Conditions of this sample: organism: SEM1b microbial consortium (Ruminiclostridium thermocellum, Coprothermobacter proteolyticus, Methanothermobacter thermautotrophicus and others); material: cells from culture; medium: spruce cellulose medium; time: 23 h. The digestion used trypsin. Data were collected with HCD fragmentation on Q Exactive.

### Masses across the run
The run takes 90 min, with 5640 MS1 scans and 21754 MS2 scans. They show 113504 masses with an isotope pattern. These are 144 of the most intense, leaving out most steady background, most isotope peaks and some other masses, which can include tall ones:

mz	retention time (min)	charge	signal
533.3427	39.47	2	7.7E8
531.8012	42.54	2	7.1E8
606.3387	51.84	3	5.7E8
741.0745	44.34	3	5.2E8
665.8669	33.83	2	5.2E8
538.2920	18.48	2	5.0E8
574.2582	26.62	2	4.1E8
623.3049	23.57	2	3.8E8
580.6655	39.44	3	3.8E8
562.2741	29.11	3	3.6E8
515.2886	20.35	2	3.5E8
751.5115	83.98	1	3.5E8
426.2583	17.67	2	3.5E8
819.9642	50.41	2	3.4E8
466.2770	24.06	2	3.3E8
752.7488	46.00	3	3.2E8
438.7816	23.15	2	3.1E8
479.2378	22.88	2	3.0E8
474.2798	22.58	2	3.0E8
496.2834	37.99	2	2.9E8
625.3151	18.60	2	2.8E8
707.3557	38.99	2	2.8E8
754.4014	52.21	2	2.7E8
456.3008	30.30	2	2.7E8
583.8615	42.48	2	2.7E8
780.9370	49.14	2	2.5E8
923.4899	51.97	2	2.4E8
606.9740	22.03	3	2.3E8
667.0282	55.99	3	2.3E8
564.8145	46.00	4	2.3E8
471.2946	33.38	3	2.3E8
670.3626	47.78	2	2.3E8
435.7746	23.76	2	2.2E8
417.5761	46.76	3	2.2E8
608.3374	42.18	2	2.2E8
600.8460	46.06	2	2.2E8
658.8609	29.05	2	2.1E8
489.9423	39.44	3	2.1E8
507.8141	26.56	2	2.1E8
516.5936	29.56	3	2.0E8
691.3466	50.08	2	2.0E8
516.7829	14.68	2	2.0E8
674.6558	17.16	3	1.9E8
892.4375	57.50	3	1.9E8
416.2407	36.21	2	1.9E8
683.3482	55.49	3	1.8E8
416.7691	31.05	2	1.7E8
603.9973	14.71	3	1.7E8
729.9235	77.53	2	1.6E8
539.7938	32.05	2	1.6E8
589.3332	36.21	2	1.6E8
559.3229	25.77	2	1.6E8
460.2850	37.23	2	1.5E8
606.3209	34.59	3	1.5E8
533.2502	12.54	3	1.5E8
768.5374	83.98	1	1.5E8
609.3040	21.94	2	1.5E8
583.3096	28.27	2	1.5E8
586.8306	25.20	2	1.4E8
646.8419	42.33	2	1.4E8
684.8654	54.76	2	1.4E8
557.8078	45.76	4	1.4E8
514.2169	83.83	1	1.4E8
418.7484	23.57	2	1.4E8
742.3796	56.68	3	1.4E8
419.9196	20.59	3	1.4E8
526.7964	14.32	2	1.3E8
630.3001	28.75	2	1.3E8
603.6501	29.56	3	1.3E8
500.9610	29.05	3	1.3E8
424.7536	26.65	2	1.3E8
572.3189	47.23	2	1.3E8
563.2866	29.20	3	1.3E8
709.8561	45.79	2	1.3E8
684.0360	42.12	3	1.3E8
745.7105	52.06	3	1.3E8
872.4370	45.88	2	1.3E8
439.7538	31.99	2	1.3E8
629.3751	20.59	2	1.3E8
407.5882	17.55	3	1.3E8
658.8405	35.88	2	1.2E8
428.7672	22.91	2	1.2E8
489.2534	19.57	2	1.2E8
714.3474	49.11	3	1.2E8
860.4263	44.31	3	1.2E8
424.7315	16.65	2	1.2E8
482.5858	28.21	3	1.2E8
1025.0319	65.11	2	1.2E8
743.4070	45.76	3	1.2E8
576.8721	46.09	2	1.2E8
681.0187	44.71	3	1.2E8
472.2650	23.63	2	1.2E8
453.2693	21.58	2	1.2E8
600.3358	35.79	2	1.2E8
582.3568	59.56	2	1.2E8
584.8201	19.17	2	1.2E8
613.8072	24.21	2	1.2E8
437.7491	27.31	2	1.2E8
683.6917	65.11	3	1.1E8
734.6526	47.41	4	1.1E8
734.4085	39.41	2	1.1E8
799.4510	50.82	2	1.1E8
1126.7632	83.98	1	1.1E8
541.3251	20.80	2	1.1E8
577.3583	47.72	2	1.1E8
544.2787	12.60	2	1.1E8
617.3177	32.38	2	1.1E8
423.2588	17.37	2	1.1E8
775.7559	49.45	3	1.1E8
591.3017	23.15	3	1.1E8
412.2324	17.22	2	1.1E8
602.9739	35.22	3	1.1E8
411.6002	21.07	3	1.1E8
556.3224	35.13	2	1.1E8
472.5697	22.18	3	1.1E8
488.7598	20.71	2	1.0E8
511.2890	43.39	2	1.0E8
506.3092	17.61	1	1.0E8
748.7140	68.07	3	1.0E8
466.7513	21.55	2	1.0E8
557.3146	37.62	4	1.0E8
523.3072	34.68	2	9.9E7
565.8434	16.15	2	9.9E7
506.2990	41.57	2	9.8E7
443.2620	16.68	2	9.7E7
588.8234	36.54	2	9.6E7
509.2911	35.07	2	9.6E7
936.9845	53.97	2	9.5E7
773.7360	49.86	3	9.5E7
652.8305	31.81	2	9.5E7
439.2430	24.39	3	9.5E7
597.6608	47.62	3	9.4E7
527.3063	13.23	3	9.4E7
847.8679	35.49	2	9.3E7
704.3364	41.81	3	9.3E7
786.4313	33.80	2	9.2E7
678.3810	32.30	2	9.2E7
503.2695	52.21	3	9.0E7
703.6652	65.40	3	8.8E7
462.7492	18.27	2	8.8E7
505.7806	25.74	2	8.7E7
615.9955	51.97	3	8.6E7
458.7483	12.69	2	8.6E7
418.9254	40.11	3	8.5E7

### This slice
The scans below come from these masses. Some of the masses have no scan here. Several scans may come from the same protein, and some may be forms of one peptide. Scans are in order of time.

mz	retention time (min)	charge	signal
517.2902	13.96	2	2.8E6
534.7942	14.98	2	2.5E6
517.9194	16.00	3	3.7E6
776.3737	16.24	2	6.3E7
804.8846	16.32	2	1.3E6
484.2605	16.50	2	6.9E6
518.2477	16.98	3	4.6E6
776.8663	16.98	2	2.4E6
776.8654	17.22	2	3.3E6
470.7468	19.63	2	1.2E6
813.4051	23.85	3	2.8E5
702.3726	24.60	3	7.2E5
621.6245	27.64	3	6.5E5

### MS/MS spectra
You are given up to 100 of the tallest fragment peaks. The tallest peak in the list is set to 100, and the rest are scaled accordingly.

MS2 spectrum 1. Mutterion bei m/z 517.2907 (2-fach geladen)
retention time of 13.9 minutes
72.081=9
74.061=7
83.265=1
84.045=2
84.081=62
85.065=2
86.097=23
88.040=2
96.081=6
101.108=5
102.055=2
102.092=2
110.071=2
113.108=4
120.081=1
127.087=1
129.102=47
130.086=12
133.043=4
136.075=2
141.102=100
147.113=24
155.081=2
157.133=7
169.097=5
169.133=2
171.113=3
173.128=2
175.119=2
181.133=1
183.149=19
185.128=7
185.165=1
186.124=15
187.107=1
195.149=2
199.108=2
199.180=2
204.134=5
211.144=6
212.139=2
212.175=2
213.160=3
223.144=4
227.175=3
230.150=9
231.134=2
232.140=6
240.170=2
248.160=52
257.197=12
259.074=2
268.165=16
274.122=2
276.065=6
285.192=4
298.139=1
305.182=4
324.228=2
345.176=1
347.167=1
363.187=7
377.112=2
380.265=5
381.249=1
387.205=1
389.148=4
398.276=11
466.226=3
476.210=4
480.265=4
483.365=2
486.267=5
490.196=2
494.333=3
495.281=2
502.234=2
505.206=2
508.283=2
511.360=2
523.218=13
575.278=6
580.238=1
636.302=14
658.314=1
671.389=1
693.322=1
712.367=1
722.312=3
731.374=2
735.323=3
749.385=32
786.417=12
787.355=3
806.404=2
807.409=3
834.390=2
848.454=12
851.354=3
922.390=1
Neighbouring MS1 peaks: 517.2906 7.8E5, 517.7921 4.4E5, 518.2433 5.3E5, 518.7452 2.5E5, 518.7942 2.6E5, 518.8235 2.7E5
Interpreted peaks: 147.113 y1, 248.160 y2, 363.187 y3, 523.218 y4, 636.302 y5, 749.385 y6, 848.454 y7, 186.124 b1, 285.192 b2, 398.276 b3, 511.360 b4, 671.389 b5, 786.417 b6, 129.102 y1-H2O, 130.086 y1-NH3, 230.150 y2-H2O, 231.134 y2-NH3, 345.176 y3-H2O, 505.206 y4-H2O, 731.374 y6-H2O, 268.165 b2-NH3, 380.265 b3-H2O, 381.249 b3-NH3, 494.333 b4-NH3, 257.197 a2, 483.365 a4, 508.283 parent-H2O^2+, 185.165 int. VI-CO, 199.180 int. IL-CO, 213.160 int. VI, 227.175 int. IL, 274.122 int. LC[Carbamidomethyl], 276.065 int. C[Carbamidomethyl]D, 377.112 int. C[Carbamidomethyl]DT, 387.205 int. ILC[Carbamidomethyl], 389.148 int. LC[Carbamidomethyl]D, 490.196 int. LC[Carbamidomethyl]DT, 502.234 int. ILC[Carbamidomethyl]D, 72.081 immonium V, 74.061 immonium T, 84.081 immonium K-NH3, 86.097 immonium L/I, 88.040 immonium D, 101.108 immonium K, 133.043 immonium C(cam)
Top hit: [Carbamidomethyl]-KVILC[Carbamidomethyl]DTK
Estimated probability: 60%
Also possible: K[Carbamidomethyl]VILC[Carbamidomethyl]DTK, probability 30%
Localization is not certain.
Source protein: Malic protein NAD-binding protein (Cthe_0344, A3DCA3, Acetivibrio thermocellus)

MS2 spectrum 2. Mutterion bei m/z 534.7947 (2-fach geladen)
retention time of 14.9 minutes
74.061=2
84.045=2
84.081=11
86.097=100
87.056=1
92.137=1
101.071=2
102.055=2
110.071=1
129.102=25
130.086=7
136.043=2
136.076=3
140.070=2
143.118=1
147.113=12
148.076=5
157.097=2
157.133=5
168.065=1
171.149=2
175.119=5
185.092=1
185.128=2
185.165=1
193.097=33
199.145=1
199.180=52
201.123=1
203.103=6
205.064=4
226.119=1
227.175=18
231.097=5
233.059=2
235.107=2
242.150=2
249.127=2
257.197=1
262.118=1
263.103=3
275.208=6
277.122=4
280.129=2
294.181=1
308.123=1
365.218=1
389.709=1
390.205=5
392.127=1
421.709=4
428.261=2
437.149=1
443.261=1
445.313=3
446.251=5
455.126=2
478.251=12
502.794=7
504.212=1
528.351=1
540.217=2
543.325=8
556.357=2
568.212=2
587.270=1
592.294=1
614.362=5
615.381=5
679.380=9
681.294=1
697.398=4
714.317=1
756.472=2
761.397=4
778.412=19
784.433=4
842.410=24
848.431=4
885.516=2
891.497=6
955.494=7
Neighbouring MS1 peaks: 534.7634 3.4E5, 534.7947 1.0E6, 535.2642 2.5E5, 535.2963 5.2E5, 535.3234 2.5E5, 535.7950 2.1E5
Interpreted peaks: 147.113 y1, 275.208 y2, 445.313 y4, 679.380 y6, 842.410 y7, 421.709 y7^2+, 955.494 y8, 478.251 y8^2+, 227.175 b2, 390.205 b3, 681.294 b6, 129.102 y1-H2O, 130.086 y1-NH3, 257.197 y2-H2O, 528.351 y5-CH4SO, 615.381 y6-CH4SO, 778.412 y7-CH4SO, 389.709 y7-CH4SO^2+, 891.497 y8-CH4SO, 446.251 y8-CH4SO^2+, 199.180 a2, 502.794 parent-CH4SO^2+, 205.064 int. M[Oxidation]G, 249.127 int. LM[Dioxidation]-CO, 277.122 int. LM[Dioxidation], 455.126 int. M[Dioxidation]SM[Oxidation]G, 84.081 immonium K-NH3, 86.097 immonium L/I
Top hit: LLM[Dioxidation]SM[Oxidation]GLKK
Estimated probability: 90%
Source protein: Malic protein NAD-binding protein (Cthe_0344, A3DCA3, Acetivibrio thermocellus)

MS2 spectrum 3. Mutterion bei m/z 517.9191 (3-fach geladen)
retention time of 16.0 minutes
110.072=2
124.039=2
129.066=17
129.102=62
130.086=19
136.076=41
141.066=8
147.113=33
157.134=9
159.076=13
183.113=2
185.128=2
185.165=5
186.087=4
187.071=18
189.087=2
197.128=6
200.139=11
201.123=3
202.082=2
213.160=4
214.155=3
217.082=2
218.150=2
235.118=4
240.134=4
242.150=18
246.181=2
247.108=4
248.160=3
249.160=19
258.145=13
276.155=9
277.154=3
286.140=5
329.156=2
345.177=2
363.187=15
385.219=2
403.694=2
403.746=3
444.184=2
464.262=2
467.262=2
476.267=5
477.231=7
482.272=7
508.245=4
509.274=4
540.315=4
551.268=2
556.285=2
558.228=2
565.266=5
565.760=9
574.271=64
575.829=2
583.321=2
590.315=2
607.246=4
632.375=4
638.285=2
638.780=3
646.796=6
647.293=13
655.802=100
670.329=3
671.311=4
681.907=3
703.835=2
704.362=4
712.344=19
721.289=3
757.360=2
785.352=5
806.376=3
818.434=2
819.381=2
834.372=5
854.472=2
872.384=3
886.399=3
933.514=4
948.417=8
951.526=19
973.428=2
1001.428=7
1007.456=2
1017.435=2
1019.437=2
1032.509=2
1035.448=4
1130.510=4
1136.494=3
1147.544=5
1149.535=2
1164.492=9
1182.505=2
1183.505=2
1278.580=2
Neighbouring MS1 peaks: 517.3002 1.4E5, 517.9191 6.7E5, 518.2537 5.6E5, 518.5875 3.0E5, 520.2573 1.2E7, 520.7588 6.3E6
Interpreted peaks: 147.113 y1, 276.155 y2, 363.187 y3, 477.231 y4, 590.315 y5, 704.362 y6, 819.381 y7, 1032.509 y9, 1147.544 y10, 574.271 y10^2+, 655.802 y11^2+, 712.344 y12^2+, 129.066 b2, 242.150 b3, 129.102 y1-H2O, 130.086 y1-NH3, 258.145 y2-H2O, 345.177 y3-H2O, 508.245 y9-NH3^2+, 1130.510 y10-NH3, 565.266 y10-H2O^2+, 565.760 y10-NH3^2+, 646.796 y11-H2O^2+, 647.293 y11-NH3^2+, 703.835 y12-NH3^2+, 214.155 a3, 157.134 int. AI-CO, 185.128 int. AI, 189.087 int. SE-CO, 202.082 int. NS, 217.082 int. SE, 249.160 int. IY-CO, 277.154 int. IY, 329.156 int. DGR, 444.184 int. DGRD, 136.076 immonium Y
Top hit: GAIYDGRDNLNSEK
Estimated probability: 99%
Source protein: Malic protein NAD-binding protein (Cthe_0344, A3DCA3, Acetivibrio thermocellus)
Further peaks fit a co-eluting peptide: GQVLAKPGTITPHTK (3+, m/z 516.64): 186.087 b2, 248.160 y2, 385.219 y3, 482.272 y4, 583.321 y5, 854.472 y8, 951.526 y9

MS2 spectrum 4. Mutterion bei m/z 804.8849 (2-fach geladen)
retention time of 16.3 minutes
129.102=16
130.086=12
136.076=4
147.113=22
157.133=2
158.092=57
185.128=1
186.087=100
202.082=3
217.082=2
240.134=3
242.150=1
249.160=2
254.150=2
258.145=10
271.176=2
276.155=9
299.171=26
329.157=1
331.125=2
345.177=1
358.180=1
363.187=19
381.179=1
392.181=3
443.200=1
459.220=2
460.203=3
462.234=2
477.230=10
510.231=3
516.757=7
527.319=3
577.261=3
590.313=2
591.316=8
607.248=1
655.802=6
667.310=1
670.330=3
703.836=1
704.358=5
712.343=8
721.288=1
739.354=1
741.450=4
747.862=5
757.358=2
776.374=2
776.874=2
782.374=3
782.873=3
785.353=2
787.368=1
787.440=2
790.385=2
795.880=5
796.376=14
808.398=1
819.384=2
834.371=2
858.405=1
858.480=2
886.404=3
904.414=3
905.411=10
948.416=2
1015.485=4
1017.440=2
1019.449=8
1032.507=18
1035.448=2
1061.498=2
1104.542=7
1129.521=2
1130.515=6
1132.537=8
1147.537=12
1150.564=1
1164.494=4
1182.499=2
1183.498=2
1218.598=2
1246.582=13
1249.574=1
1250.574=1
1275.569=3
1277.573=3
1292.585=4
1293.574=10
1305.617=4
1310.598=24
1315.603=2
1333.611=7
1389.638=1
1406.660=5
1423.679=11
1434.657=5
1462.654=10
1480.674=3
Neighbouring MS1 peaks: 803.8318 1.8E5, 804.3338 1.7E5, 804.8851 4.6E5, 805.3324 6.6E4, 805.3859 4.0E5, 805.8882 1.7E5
Compared with scan 3, this peptide measures about 57.02 Da heavier. The peaks in common include that scan's y4, y5, y6, y7, y9, y10, y11^2+ and y12^2+. Moved by the same mass: that scan's b2 to 186.087, b3 to 299.171.
Interpreted peaks: 147.113 y1, 276.155 y2, 363.187 y3, 477.230 y4, 590.313 y5, 704.358 y6, 819.384 y7, 1032.507 y9, 516.757 y9^2+, 1147.537 y10, 1310.598 y11, 655.802 y11^2+, 1423.679 y12, 712.343 y12^2+, 747.862 y13^2+, 186.087 b2, 299.171 b3, 462.234 b4, 577.261 b5, 790.385 b7, 905.411 b8, 1019.449 b9, 510.231 b9^2+, 1132.537 b10, 1246.582 b11, 1333.611 b12, 667.310 b12^2+, 1462.654 b13, 129.102 y1-H2O, 130.086 y1-NH3, 258.145 y2-H2O, 345.177 y3-H2O, 459.220 y4-H2O, 460.203 y4-NH3, 1015.485 y9-NH3, 1129.521 y10-H2O, 1130.515 y10-NH3, 1292.585 y11-H2O, 1293.574 y11-NH3, 1406.660 y12-NH3, 703.836 y12-NH3^2+, 739.354 y13-NH3^2+, 1315.603 b12-H2O, 158.092 a2, 271.176 a3, 1104.542 a10, 1305.617 a12, 1434.657 a13, 795.880 parent-H2O^2+, 796.376 parent-NH3^2+, 157.133 int. AI-CO, 185.128 int. AI, 202.082 int. NS, 217.082 int. SE, 329.157 int. DGR, 331.125 int. NSE, 392.181 int. IYD, 443.200 int. GRDN, 136.076 immonium Y
Top hit: [Carbamidomethyl]-GAIYDGRDNLNSEK
Estimated probability: 75%
Source protein: Malic protein NAD-binding protein (Cthe_0344, A3DCA3, Acetivibrio thermocellus), if the peptide is right

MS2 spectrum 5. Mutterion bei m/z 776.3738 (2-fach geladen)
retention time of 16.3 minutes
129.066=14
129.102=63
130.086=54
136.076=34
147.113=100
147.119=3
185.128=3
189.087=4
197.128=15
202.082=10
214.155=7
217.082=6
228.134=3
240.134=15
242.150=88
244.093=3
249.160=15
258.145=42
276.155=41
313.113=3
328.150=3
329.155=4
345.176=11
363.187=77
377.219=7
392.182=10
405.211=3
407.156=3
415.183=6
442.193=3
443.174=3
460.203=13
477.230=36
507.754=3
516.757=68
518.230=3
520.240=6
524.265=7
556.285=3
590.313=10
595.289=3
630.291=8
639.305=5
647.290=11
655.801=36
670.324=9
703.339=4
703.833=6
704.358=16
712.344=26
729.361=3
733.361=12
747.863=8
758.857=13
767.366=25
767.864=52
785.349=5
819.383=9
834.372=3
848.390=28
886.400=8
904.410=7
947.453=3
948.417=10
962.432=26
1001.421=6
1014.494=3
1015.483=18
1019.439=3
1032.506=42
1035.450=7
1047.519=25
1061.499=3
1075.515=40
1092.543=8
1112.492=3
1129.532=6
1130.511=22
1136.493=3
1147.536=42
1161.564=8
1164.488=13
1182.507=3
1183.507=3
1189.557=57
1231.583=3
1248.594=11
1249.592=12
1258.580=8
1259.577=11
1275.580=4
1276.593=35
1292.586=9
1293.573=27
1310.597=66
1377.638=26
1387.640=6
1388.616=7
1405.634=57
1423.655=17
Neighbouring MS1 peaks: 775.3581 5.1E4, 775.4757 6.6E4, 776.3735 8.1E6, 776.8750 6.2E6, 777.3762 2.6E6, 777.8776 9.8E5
The same neutral mass as scan 3, in a different charge state and at about the same time. The peaks in common include that scan's y4, y5, y6, y7, y9, y10, y11^2+ and y12^2+.
Interpreted peaks: 147.113 y1, 276.155 y2, 363.187 y3, 477.230 y4, 590.313 y5, 704.358 y6, 819.383 y7, 1032.506 y9, 516.757 y9^2+, 1147.536 y10, 1310.597 y11, 655.801 y11^2+, 712.344 y12^2+, 747.863 y13^2+, 129.066 b2, 242.150 b3, 405.211 b4, 520.240 b5, 733.361 b7, 848.390 b8, 962.432 b9, 1075.515 b10, 1189.557 b11, 595.289 b11^2+, 1276.593 b12, 1405.634 b13, 129.102 y1-H2O, 130.086 y1-NH3, 258.145 y2-H2O, 345.176 y3-H2O, 460.203 y4-NH3, 1014.494 y9-H2O, 1015.483 y9-NH3, 507.754 y9-H2O^2+, 1129.532 y10-H2O, 1130.511 y10-NH3, 1292.586 y11-H2O, 1293.573 y11-NH3, 647.290 y11-NH3^2+, 703.339 y12-H2O^2+, 703.833 y12-NH3^2+, 1258.580 b12-H2O, 630.291 b12-NH3^2+, 1388.616 b13-NH3, 214.155 a3, 377.219 a4, 1047.519 a10, 1161.564 a11, 1248.594 a12, 1377.638 a13, 767.366 parent-H2O^2+, 767.864 parent-NH3^2+, 185.128 int. AI, 189.087 int. SE-CO, 202.082 int. NS, 217.082 int. SE, 228.134 int. NL, 329.155 int. DGR, 392.182 int. IYD, 136.076 immonium Y, 1249.592 a12 isotope, 1259.577 b12-H2O isotope
Top hit: GAIYDGRDNLNSEK
Estimated probability: 99%
Source protein: Malic protein NAD-binding protein (Cthe_0344, A3DCA3, Acetivibrio thermocellus)

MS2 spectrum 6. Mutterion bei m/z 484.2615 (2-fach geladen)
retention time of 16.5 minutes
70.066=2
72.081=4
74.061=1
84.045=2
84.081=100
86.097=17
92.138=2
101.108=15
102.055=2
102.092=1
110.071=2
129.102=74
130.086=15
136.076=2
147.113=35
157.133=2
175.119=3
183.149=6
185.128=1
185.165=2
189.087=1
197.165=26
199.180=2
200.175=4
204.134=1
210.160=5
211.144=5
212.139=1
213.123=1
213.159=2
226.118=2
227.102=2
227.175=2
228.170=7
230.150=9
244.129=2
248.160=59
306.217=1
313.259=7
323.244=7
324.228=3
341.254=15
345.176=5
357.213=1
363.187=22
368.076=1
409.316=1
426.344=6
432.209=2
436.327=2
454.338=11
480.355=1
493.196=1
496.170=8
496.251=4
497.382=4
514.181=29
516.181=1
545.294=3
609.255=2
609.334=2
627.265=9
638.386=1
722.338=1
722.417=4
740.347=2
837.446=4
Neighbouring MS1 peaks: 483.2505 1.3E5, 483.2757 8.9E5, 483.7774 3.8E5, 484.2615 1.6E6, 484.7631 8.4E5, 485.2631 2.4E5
Interpreted peaks: 147.113 y1, 248.160 y2, 363.187 y3, 514.181 y4, 627.265 y5, 740.347 y6, 228.170 b2, 341.254 b3, 454.338 b4, 129.102 y1-H2O, 130.086 y1-NH3, 230.150 y2-H2O, 345.176 y3-H2O, 496.170 y4-H2O, 609.255 y5-H2O, 722.338 y6-H2O, 210.160 b2-H2O, 211.144 b2-NH3, 323.244 b3-H2O, 324.228 b3-NH3, 436.327 b4-H2O, 101.108 a1, 200.175 a2, 313.259 a3, 426.344 a4, 185.165 int. VI-CO, 199.180 int. IL-CO, 213.159 int. VI, 227.175 int. IL, 368.076 int. C[Trioxidation]DT, 493.196 int. ILC[Trioxidation]D, 72.081 immonium V, 74.061 immonium T, 84.081 immonium K-NH3, 86.097 immonium L/I
Top hit: KVILC[Trioxidation]DTK
Estimated probability: 90%
Source protein: Malic protein NAD-binding protein (Cthe_0344, A3DCA3, Acetivibrio thermocellus)

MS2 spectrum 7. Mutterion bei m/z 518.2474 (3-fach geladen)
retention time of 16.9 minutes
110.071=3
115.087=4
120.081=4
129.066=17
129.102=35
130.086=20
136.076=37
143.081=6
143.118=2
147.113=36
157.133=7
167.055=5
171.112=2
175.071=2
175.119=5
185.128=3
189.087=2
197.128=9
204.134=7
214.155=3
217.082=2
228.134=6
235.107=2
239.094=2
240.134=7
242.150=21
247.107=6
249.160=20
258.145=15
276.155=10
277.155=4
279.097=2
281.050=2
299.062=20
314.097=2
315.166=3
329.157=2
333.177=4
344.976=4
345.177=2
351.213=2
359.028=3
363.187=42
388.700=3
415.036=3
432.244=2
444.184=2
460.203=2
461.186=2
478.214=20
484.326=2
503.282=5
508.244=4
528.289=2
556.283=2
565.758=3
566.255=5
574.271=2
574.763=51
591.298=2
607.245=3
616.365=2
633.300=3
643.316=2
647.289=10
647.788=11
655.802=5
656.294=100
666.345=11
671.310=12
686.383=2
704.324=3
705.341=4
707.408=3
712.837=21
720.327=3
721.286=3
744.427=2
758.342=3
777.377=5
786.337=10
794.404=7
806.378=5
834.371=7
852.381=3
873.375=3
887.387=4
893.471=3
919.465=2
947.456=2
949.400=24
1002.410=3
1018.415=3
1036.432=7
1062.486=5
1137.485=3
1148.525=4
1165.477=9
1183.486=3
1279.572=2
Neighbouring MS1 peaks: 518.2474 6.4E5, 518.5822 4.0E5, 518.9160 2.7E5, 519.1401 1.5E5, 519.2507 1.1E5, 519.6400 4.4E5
Relative to scan 3, this peptide measures about 0.98 Da heavier. Shared peaks include scan 3's b2, b3, y1, y2 and y3. Moved by the same mass, divided by the ion's charge: scan 3's y4 to 478.214, y5 to 591.298, y6 to 705.341, y10 to 1148.525, y10^2+ to 574.763.
Interpreted peaks: 147.113 y1, 276.155 y2, 363.187 y3, 478.214 y4, 591.298 y5, 705.341 y6, 1148.525 y10, 574.763 y10^2+, 656.294 y11^2+, 712.837 y12^2+, 129.066 b2, 242.150 b3, 129.102 y1-H2O, 130.086 y1-NH3, 258.145 y2-H2O, 345.177 y3-H2O, 460.203 y4-H2O, 461.186 y4-NH3, 574.271 y5-NH3, 508.244 y9-H2O^2+, 565.758 y10-H2O^2+, 566.255 y10-NH3^2+, 647.289 y11-H2O^2+, 704.324 y12-NH3^2+, 214.155 a3, 157.133 int. AI-CO, 185.128 int. AI, 189.087 int. SE-CO, 217.082 int. SE, 228.134 int. NL, 249.160 int. IY-CO, 277.155 int. IY, 279.097 int. YD, 329.157 int. DGR, 444.184 int. DGRD, 136.076 immonium Y, 647.788 y11-H2O^2+ isotope
Top hit: GAIYDGRDNLN[Deamidated]SEK
Estimated probability: 99%
Source protein: Malic protein NAD-binding protein (Cthe_0344, A3DCA3, Acetivibrio thermocellus)

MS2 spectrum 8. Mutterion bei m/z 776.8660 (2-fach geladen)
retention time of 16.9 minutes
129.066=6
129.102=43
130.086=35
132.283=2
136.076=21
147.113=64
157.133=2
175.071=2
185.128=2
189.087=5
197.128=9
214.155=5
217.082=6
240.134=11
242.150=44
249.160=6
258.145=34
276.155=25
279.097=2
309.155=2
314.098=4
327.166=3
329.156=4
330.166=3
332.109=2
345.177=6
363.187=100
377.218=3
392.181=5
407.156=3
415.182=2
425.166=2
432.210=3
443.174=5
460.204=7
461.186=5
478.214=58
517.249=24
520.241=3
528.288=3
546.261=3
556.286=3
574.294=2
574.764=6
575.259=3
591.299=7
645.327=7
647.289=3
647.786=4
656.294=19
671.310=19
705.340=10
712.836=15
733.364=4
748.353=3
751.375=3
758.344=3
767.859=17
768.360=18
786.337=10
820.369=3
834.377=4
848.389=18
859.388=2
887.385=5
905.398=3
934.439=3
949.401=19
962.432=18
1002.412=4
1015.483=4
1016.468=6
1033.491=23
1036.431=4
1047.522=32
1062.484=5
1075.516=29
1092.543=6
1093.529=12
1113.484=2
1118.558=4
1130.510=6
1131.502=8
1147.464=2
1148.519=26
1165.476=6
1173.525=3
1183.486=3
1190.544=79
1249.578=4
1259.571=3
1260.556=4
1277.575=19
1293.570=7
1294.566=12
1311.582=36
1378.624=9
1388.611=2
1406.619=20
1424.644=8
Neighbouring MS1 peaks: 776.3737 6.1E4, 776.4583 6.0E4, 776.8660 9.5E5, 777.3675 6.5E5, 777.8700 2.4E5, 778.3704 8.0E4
The same neutral mass as scan 7, at another charge and at about the same time. Shared peaks include scan 7's y3, y4, y5, y6, y10, y10^2+, y11^2+ and y12^2+.
Interpreted peaks: 147.113 y1, 276.155 y2, 363.187 y3, 478.214 y4, 591.299 y5, 705.340 y6, 820.369 y7, 1033.491 y9, 517.249 y9^2+, 1148.519 y10, 574.764 y10^2+, 1311.582 y11, 656.294 y11^2+, 712.836 y12^2+, 748.353 y13^2+, 129.066 b2, 242.150 b3, 520.241 b5, 733.364 b7, 848.389 b8, 962.432 b9, 1075.516 b10, 1190.544 b11, 1277.575 b12, 1406.619 b13, 129.102 y1-H2O, 130.086 y1-NH3, 258.145 y2-H2O, 345.177 y3-H2O, 460.204 y4-H2O, 461.186 y4-NH3, 1015.483 y9-H2O, 1016.468 y9-NH3, 1130.510 y10-H2O, 1293.570 y11-H2O, 1294.566 y11-NH3, 647.289 y11-H2O^2+, 647.786 y11-NH3^2+, 1173.525 b11-NH3, 1259.571 b12-H2O, 1260.556 b12-NH3, 1388.611 b13-H2O, 214.155 a3, 934.439 a9, 1047.522 a10, 1249.578 a12, 1378.624 a13, 767.859 parent-H2O^2+, 157.133 int. AI-CO, 185.128 int. AI, 189.087 int. SE-CO, 217.082 int. SE, 279.097 int. YD, 314.098 int. N[Deamidated]SE-H2O, 329.156 int. DGR, 332.109 int. N[Deamidated]SE, 392.181 int. IYD, 136.076 immonium Y, 768.360 parent-H2O^2+ isotope
Top hit: GAIYDGRDNLN[Deamidated]SEK
Estimated probability: 99%
Source protein: Malic protein NAD-binding protein (Cthe_0344, A3DCA3, Acetivibrio thermocellus)

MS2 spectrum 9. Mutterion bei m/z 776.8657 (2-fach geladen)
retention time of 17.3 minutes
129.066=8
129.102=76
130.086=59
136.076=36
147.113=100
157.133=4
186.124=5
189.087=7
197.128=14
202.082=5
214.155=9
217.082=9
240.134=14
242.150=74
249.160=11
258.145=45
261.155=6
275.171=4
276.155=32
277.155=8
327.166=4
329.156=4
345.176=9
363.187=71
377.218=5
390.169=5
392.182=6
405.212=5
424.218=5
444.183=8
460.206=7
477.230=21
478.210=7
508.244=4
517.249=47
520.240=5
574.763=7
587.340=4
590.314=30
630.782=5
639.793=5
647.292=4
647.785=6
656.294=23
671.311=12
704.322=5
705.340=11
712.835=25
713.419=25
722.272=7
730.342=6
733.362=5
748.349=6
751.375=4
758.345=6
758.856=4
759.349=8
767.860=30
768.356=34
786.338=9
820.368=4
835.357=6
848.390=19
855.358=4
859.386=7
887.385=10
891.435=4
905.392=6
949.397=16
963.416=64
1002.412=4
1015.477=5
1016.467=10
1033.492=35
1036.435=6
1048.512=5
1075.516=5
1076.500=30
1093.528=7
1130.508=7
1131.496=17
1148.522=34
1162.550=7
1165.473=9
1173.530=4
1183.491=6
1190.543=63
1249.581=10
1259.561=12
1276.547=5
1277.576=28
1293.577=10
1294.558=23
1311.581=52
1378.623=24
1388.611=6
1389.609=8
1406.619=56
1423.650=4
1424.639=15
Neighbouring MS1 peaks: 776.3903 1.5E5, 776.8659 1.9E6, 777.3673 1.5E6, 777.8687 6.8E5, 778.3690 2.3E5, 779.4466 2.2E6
The same precursor as scan 8 and at about the same time. A modification may sit on another residue here, which would move the fragments between the two sites. Recurring here: that scan's y9, y9^2+, y10, y10^2+, y11, y11^2+, y12^2+ and y13^2+.
Interpreted peaks: 147.113 y1, 276.155 y2, 363.187 y3, 477.230 y4, 590.314 y5, 705.340 y6, 820.368 y7, 1033.492 y9, 517.249 y9^2+, 1148.522 y10, 574.763 y10^2+, 1311.581 y11, 656.294 y11^2+, 712.835 y12^2+, 748.349 y13^2+, 129.066 b2, 242.150 b3, 405.212 b4, 520.240 b5, 733.362 b7, 848.390 b8, 963.416 b9, 1076.500 b10, 1190.543 b11, 1277.576 b12, 1406.619 b13, 129.102 y1-H2O, 130.086 y1-NH3, 258.145 y2-H2O, 345.176 y3-H2O, 460.206 y4-NH3, 1015.477 y9-H2O, 1016.467 y9-NH3, 508.244 y9-H2O^2+, 1130.508 y10-H2O, 1131.496 y10-NH3, 1293.577 y11-H2O, 1294.558 y11-NH3, 647.292 y11-H2O^2+, 647.785 y11-NH3^2+, 704.322 y12-NH3^2+, 1259.561 b12-H2O, 630.782 b12-NH3^2+, 1388.611 b13-H2O, 214.155 a3, 377.218 a4, 1048.512 a10, 1162.550 a11, 1249.581 a12, 1378.623 a13, 767.860 parent-H2O^2+, 768.356 parent-NH3^2+, 189.087 int. SE-CO, 202.082 int. NS, 217.082 int. SE, 249.160 int. IY-CO, 277.155 int. IY, 329.156 int. DGR, 392.182 int. IYD, 444.183 int. DGRD, 136.076 immonium Y, 1389.609 b13-H2O isotope
Top hit: GAIYDGRDN[Deamidated]LNSEK
Estimated probability: 99%
Source protein: Malic protein NAD-binding protein (Cthe_0344, A3DCA3, Acetivibrio thermocellus)

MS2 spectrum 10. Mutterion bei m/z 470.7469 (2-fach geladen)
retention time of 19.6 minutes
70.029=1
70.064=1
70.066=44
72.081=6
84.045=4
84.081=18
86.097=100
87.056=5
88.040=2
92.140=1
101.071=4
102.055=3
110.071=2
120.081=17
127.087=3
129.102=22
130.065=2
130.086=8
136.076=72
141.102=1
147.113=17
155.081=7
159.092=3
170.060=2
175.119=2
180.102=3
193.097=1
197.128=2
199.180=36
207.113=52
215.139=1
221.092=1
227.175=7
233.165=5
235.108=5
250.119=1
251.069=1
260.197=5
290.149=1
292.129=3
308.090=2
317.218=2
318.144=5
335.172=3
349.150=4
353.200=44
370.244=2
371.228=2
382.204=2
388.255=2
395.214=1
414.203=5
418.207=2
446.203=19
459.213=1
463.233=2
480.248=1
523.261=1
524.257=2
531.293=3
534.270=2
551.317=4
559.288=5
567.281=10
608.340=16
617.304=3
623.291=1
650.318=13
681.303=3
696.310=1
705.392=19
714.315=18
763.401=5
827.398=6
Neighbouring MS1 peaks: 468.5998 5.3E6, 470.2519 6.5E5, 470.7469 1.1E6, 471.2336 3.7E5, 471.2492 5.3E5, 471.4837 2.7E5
Against scan 2, the neutral mass is about 128.10 Da lighter. Shared peaks include that scan's b2 and y1. Moved by the same mass, divided by the ion's charge: that scan's y4 to 317.218 (y3 here), y7 to 714.315 (y6 here), y8 to 827.398 (y7 here), y8^2+ to 414.203 (y7^2+ here).
Interpreted peaks: 147.113 y1, 260.197 y2, 317.218 y3, 480.248 y4, 567.281 y5, 714.315 y6, 827.398 y7, 414.203 y7^2+, 227.175 b2, 129.102 y1-H2O, 130.086 y1-NH3, 650.318 y6-CH4SO, 696.310 y6-H2O, 349.150 y6-NH3^2+, 763.401 y7-CH4SO, 382.204 y7-CH4SO^2+, 199.180 a2, 308.090 int. SM[Dioxidation]G, 84.081 immonium K-NH3, 86.097 immonium L/I
Top hit: LLM[Oxidation]SM[Dioxidation]GLK
Estimated probability: 90%
Source protein: Malic protein NAD-binding protein (Cthe_0344, A3DCA3, Acetivibrio thermocellus)

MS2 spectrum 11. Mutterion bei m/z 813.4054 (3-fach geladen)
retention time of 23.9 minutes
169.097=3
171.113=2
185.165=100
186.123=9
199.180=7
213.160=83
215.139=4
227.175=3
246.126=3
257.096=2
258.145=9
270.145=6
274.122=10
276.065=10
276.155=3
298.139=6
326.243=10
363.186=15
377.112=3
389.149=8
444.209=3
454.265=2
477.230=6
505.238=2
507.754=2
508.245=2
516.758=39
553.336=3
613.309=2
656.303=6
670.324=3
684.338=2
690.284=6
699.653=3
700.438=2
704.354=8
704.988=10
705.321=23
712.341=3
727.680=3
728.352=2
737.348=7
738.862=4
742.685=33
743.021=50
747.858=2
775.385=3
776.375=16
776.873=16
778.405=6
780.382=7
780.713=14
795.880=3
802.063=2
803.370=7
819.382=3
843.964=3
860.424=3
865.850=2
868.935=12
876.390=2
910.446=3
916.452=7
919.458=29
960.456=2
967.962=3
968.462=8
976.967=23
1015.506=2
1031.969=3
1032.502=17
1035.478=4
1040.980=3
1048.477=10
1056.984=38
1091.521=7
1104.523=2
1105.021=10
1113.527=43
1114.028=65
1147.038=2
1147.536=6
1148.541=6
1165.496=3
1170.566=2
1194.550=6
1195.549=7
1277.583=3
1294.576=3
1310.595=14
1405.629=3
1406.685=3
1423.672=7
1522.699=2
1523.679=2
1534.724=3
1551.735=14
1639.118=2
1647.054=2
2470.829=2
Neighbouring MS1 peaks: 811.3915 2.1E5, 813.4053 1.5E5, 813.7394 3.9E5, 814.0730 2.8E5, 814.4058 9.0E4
Compared with scan 3, this peptide measures about 886.46 Da heavier. Recurring here: that scan's y2, y3, y4, y6, y7, y9, y10 and y12^2+. Shifted by that mass: that scan's b2 to 1015.506 (b9 here).
Interpreted peaks: 276.155 y2, 363.186 y3, 477.230 y4, 704.354 y6, 819.382 y7, 1032.502 y9, 516.758 y9^2+, 1147.536 y10, 1310.595 y11, 1423.672 y12, 712.341 y12^2+, 747.858 y13^2+, 1551.735 y14, 776.375 y14^2+, 868.935 y15^2+, 919.458 y16^2+, 976.967 y17^2+, 1056.984 y18^2+, 704.988 y18^3+, 1113.527 y19^2+, 742.685 y19^3+, 780.382 y20^3+, 213.160 b2, 326.243 b3, 1015.506 b9, 1406.685 b12, 258.145 y2-H2O, 507.754 y9-H2O^2+, 508.245 y9-NH3^2+, 738.862 y13-H2O^2+, 1534.724 y14-NH3, 860.424 y15-NH3^2+, 910.446 y16-H2O^2+, 967.962 y17-H2O^2+, 968.462 y17-NH3^2+, 1048.477 y18-NH3^2+, 1104.523 y19-H2O^2+, 1105.021 y19-NH3^2+, 684.338 b6-H2O, 185.165 a2, 199.180 int. IL-CO, 227.175 int. IL, 246.126 int. LC[Carbamidomethyl]-CO, 274.122 int. LC[Carbamidomethyl], 276.065 int. C[Carbamidomethyl]D, 377.112 int. C[Carbamidomethyl]DT, 389.149 int. LC[Carbamidomethyl]D, 444.209 int. LNSE, 705.321 y18^3+ isotope, 743.021 y19^3+ isotope, 776.873 y14^2+ isotope, 780.713 y20^3+ isotope, 1114.028 y19^2+ isotope, 1148.541 y10 isotope
Top hit: VILC[Carbamidomethyl]DTK[Carbamidomethyl]GAIYDGRDNLNSEK
Estimated probability: 90%
Source protein: Malic protein NAD-binding protein (Cthe_0344, A3DCA3, Acetivibrio thermocellus)

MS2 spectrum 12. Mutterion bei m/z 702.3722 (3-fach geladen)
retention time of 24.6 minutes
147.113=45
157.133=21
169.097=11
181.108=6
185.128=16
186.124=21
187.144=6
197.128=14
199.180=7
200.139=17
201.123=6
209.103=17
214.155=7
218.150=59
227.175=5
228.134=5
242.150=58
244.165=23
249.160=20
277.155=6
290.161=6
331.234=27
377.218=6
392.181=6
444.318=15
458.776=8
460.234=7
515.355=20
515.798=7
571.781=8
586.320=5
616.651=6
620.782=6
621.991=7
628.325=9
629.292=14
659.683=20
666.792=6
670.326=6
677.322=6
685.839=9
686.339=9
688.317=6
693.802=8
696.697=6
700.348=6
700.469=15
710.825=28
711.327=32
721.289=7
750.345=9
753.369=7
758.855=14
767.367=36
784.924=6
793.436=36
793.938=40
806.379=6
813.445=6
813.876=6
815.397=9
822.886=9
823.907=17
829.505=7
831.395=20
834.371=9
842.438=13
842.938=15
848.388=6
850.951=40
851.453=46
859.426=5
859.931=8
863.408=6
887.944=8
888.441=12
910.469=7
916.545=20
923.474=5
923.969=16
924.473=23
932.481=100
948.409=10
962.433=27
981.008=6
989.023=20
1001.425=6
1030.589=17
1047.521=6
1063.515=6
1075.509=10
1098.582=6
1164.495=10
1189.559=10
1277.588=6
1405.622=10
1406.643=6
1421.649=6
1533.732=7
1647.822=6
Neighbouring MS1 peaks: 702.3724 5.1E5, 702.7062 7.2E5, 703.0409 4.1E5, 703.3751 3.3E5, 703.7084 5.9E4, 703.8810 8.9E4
Compared with scan 3, the neutral mass is about 553.36 Da heavier. Recurring here: scan 3's b3 and y1. Shifted by that mass, divided by the ion's charge: that scan's y3 to 916.545 (y8 here), y4 to 1030.589 (y9 here), y10^2+ to 850.951 (y15^2+ here), y11^2+ to 932.481 (y16^2+ here), y12^2+ to 989.023 (y17^2+ here).
Interpreted peaks: 147.113 y1, 218.150 y2, 331.234 y3, 444.318 y4, 515.355 y5, 700.469 y6, 916.545 y8, 458.776 y8^2+, 1030.589 y9, 515.798 y9^2+, 793.436 y14^2+, 850.951 y15^2+, 932.481 y16^2+, 621.991 y16^3+, 989.023 y17^2+, 659.683 y17^3+, 242.150 b3, 848.388 b8, 962.433 b9, 1075.509 b10, 1189.559 b11, 1405.622 b13, 831.395 b15^2+, 887.944 b16^2+, 200.139 y2-H2O, 201.123 y2-NH3, 784.924 y14-NH3^2+, 842.438 y15-NH3^2+, 923.474 y16-H2O^2+, 923.969 y16-NH3^2+, 822.886 b15-NH3^2+, 214.155 a3, 1047.521 a10, 696.697 parent-NH3^3+, 157.133 int. AI-CO, 185.128 int. AI, 199.180 int. LI-CO, 227.175 int. LI, 228.134 int. NL, 249.160 int. IY-CO, 277.155 int. IY, 392.181 int. IYD, 793.938 y14^2+ isotope, 842.938 y15-NH3^2+ isotope, 851.453 y15^2+ isotope, 888.441 b16^2+ isotope, 924.473 y16-NH3^2+ isotope
Top hit: GAIYDGRDNLNSEK[Carbamidomethyl]ALIAK
Estimated probability: 75%
Source protein: Malic protein NAD-binding protein (Cthe_0344, A3DCA3, Acetivibrio thermocellus), if the peptide is right

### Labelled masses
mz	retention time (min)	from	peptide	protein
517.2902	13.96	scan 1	[Carbamidomethyl]-KVILC[Carbamidomethyl]DTK (site uncertain)	Malic protein NAD-binding protein (A3DCA3)
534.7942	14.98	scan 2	LLM[Dioxidation]SM[Oxidation]GLKK	Malic protein NAD-binding protein (A3DCA3)
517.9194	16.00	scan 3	GAIYDGRDNLNSEK	Malic protein NAD-binding protein (A3DCA3)
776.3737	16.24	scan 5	GAIYDGRDNLNSEK	Malic protein NAD-binding protein (A3DCA3)
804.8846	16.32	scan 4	[Carbamidomethyl]-GAIYDGRDNLNSEK (uncertain)	Malic protein NAD-binding protein (A3DCA3), if the peptide is right
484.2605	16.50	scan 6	KVILC[Trioxidation]DTK	Malic protein NAD-binding protein (A3DCA3)
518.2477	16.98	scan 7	GAIYDGRDNLN[Deamidated]SEK	Malic protein NAD-binding protein (A3DCA3)
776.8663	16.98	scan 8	GAIYDGRDNLN[Deamidated]SEK	Malic protein NAD-binding protein (A3DCA3)
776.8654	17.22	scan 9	GAIYDGRDN[Deamidated]LNSEK	Malic protein NAD-binding protein (A3DCA3)
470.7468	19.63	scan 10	LLM[Oxidation]SM[Dioxidation]GLK	Malic protein NAD-binding protein (A3DCA3)
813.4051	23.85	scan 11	VILC[Carbamidomethyl]DTK[Carbamidomethyl]GAIYDGRDNLNSEK	Malic protein NAD-binding protein (A3DCA3)
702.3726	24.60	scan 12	GAIYDGRDNLNSEK[Carbamidomethyl]ALIAK (uncertain)	Malic protein NAD-binding protein (A3DCA3), if the peptide is right
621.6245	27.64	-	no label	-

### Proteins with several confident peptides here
- Scans 1, 2, 3, 5, 6, 7, 8, 9, 10 and 11: 5 peptides of Malic protein NAD-binding protein (Cthe_0344, A3DCA3, Acetivibrio thermocellus). These scans cover residues 202-231 of its 390 residues. Scans 4 and 12 may belong here too.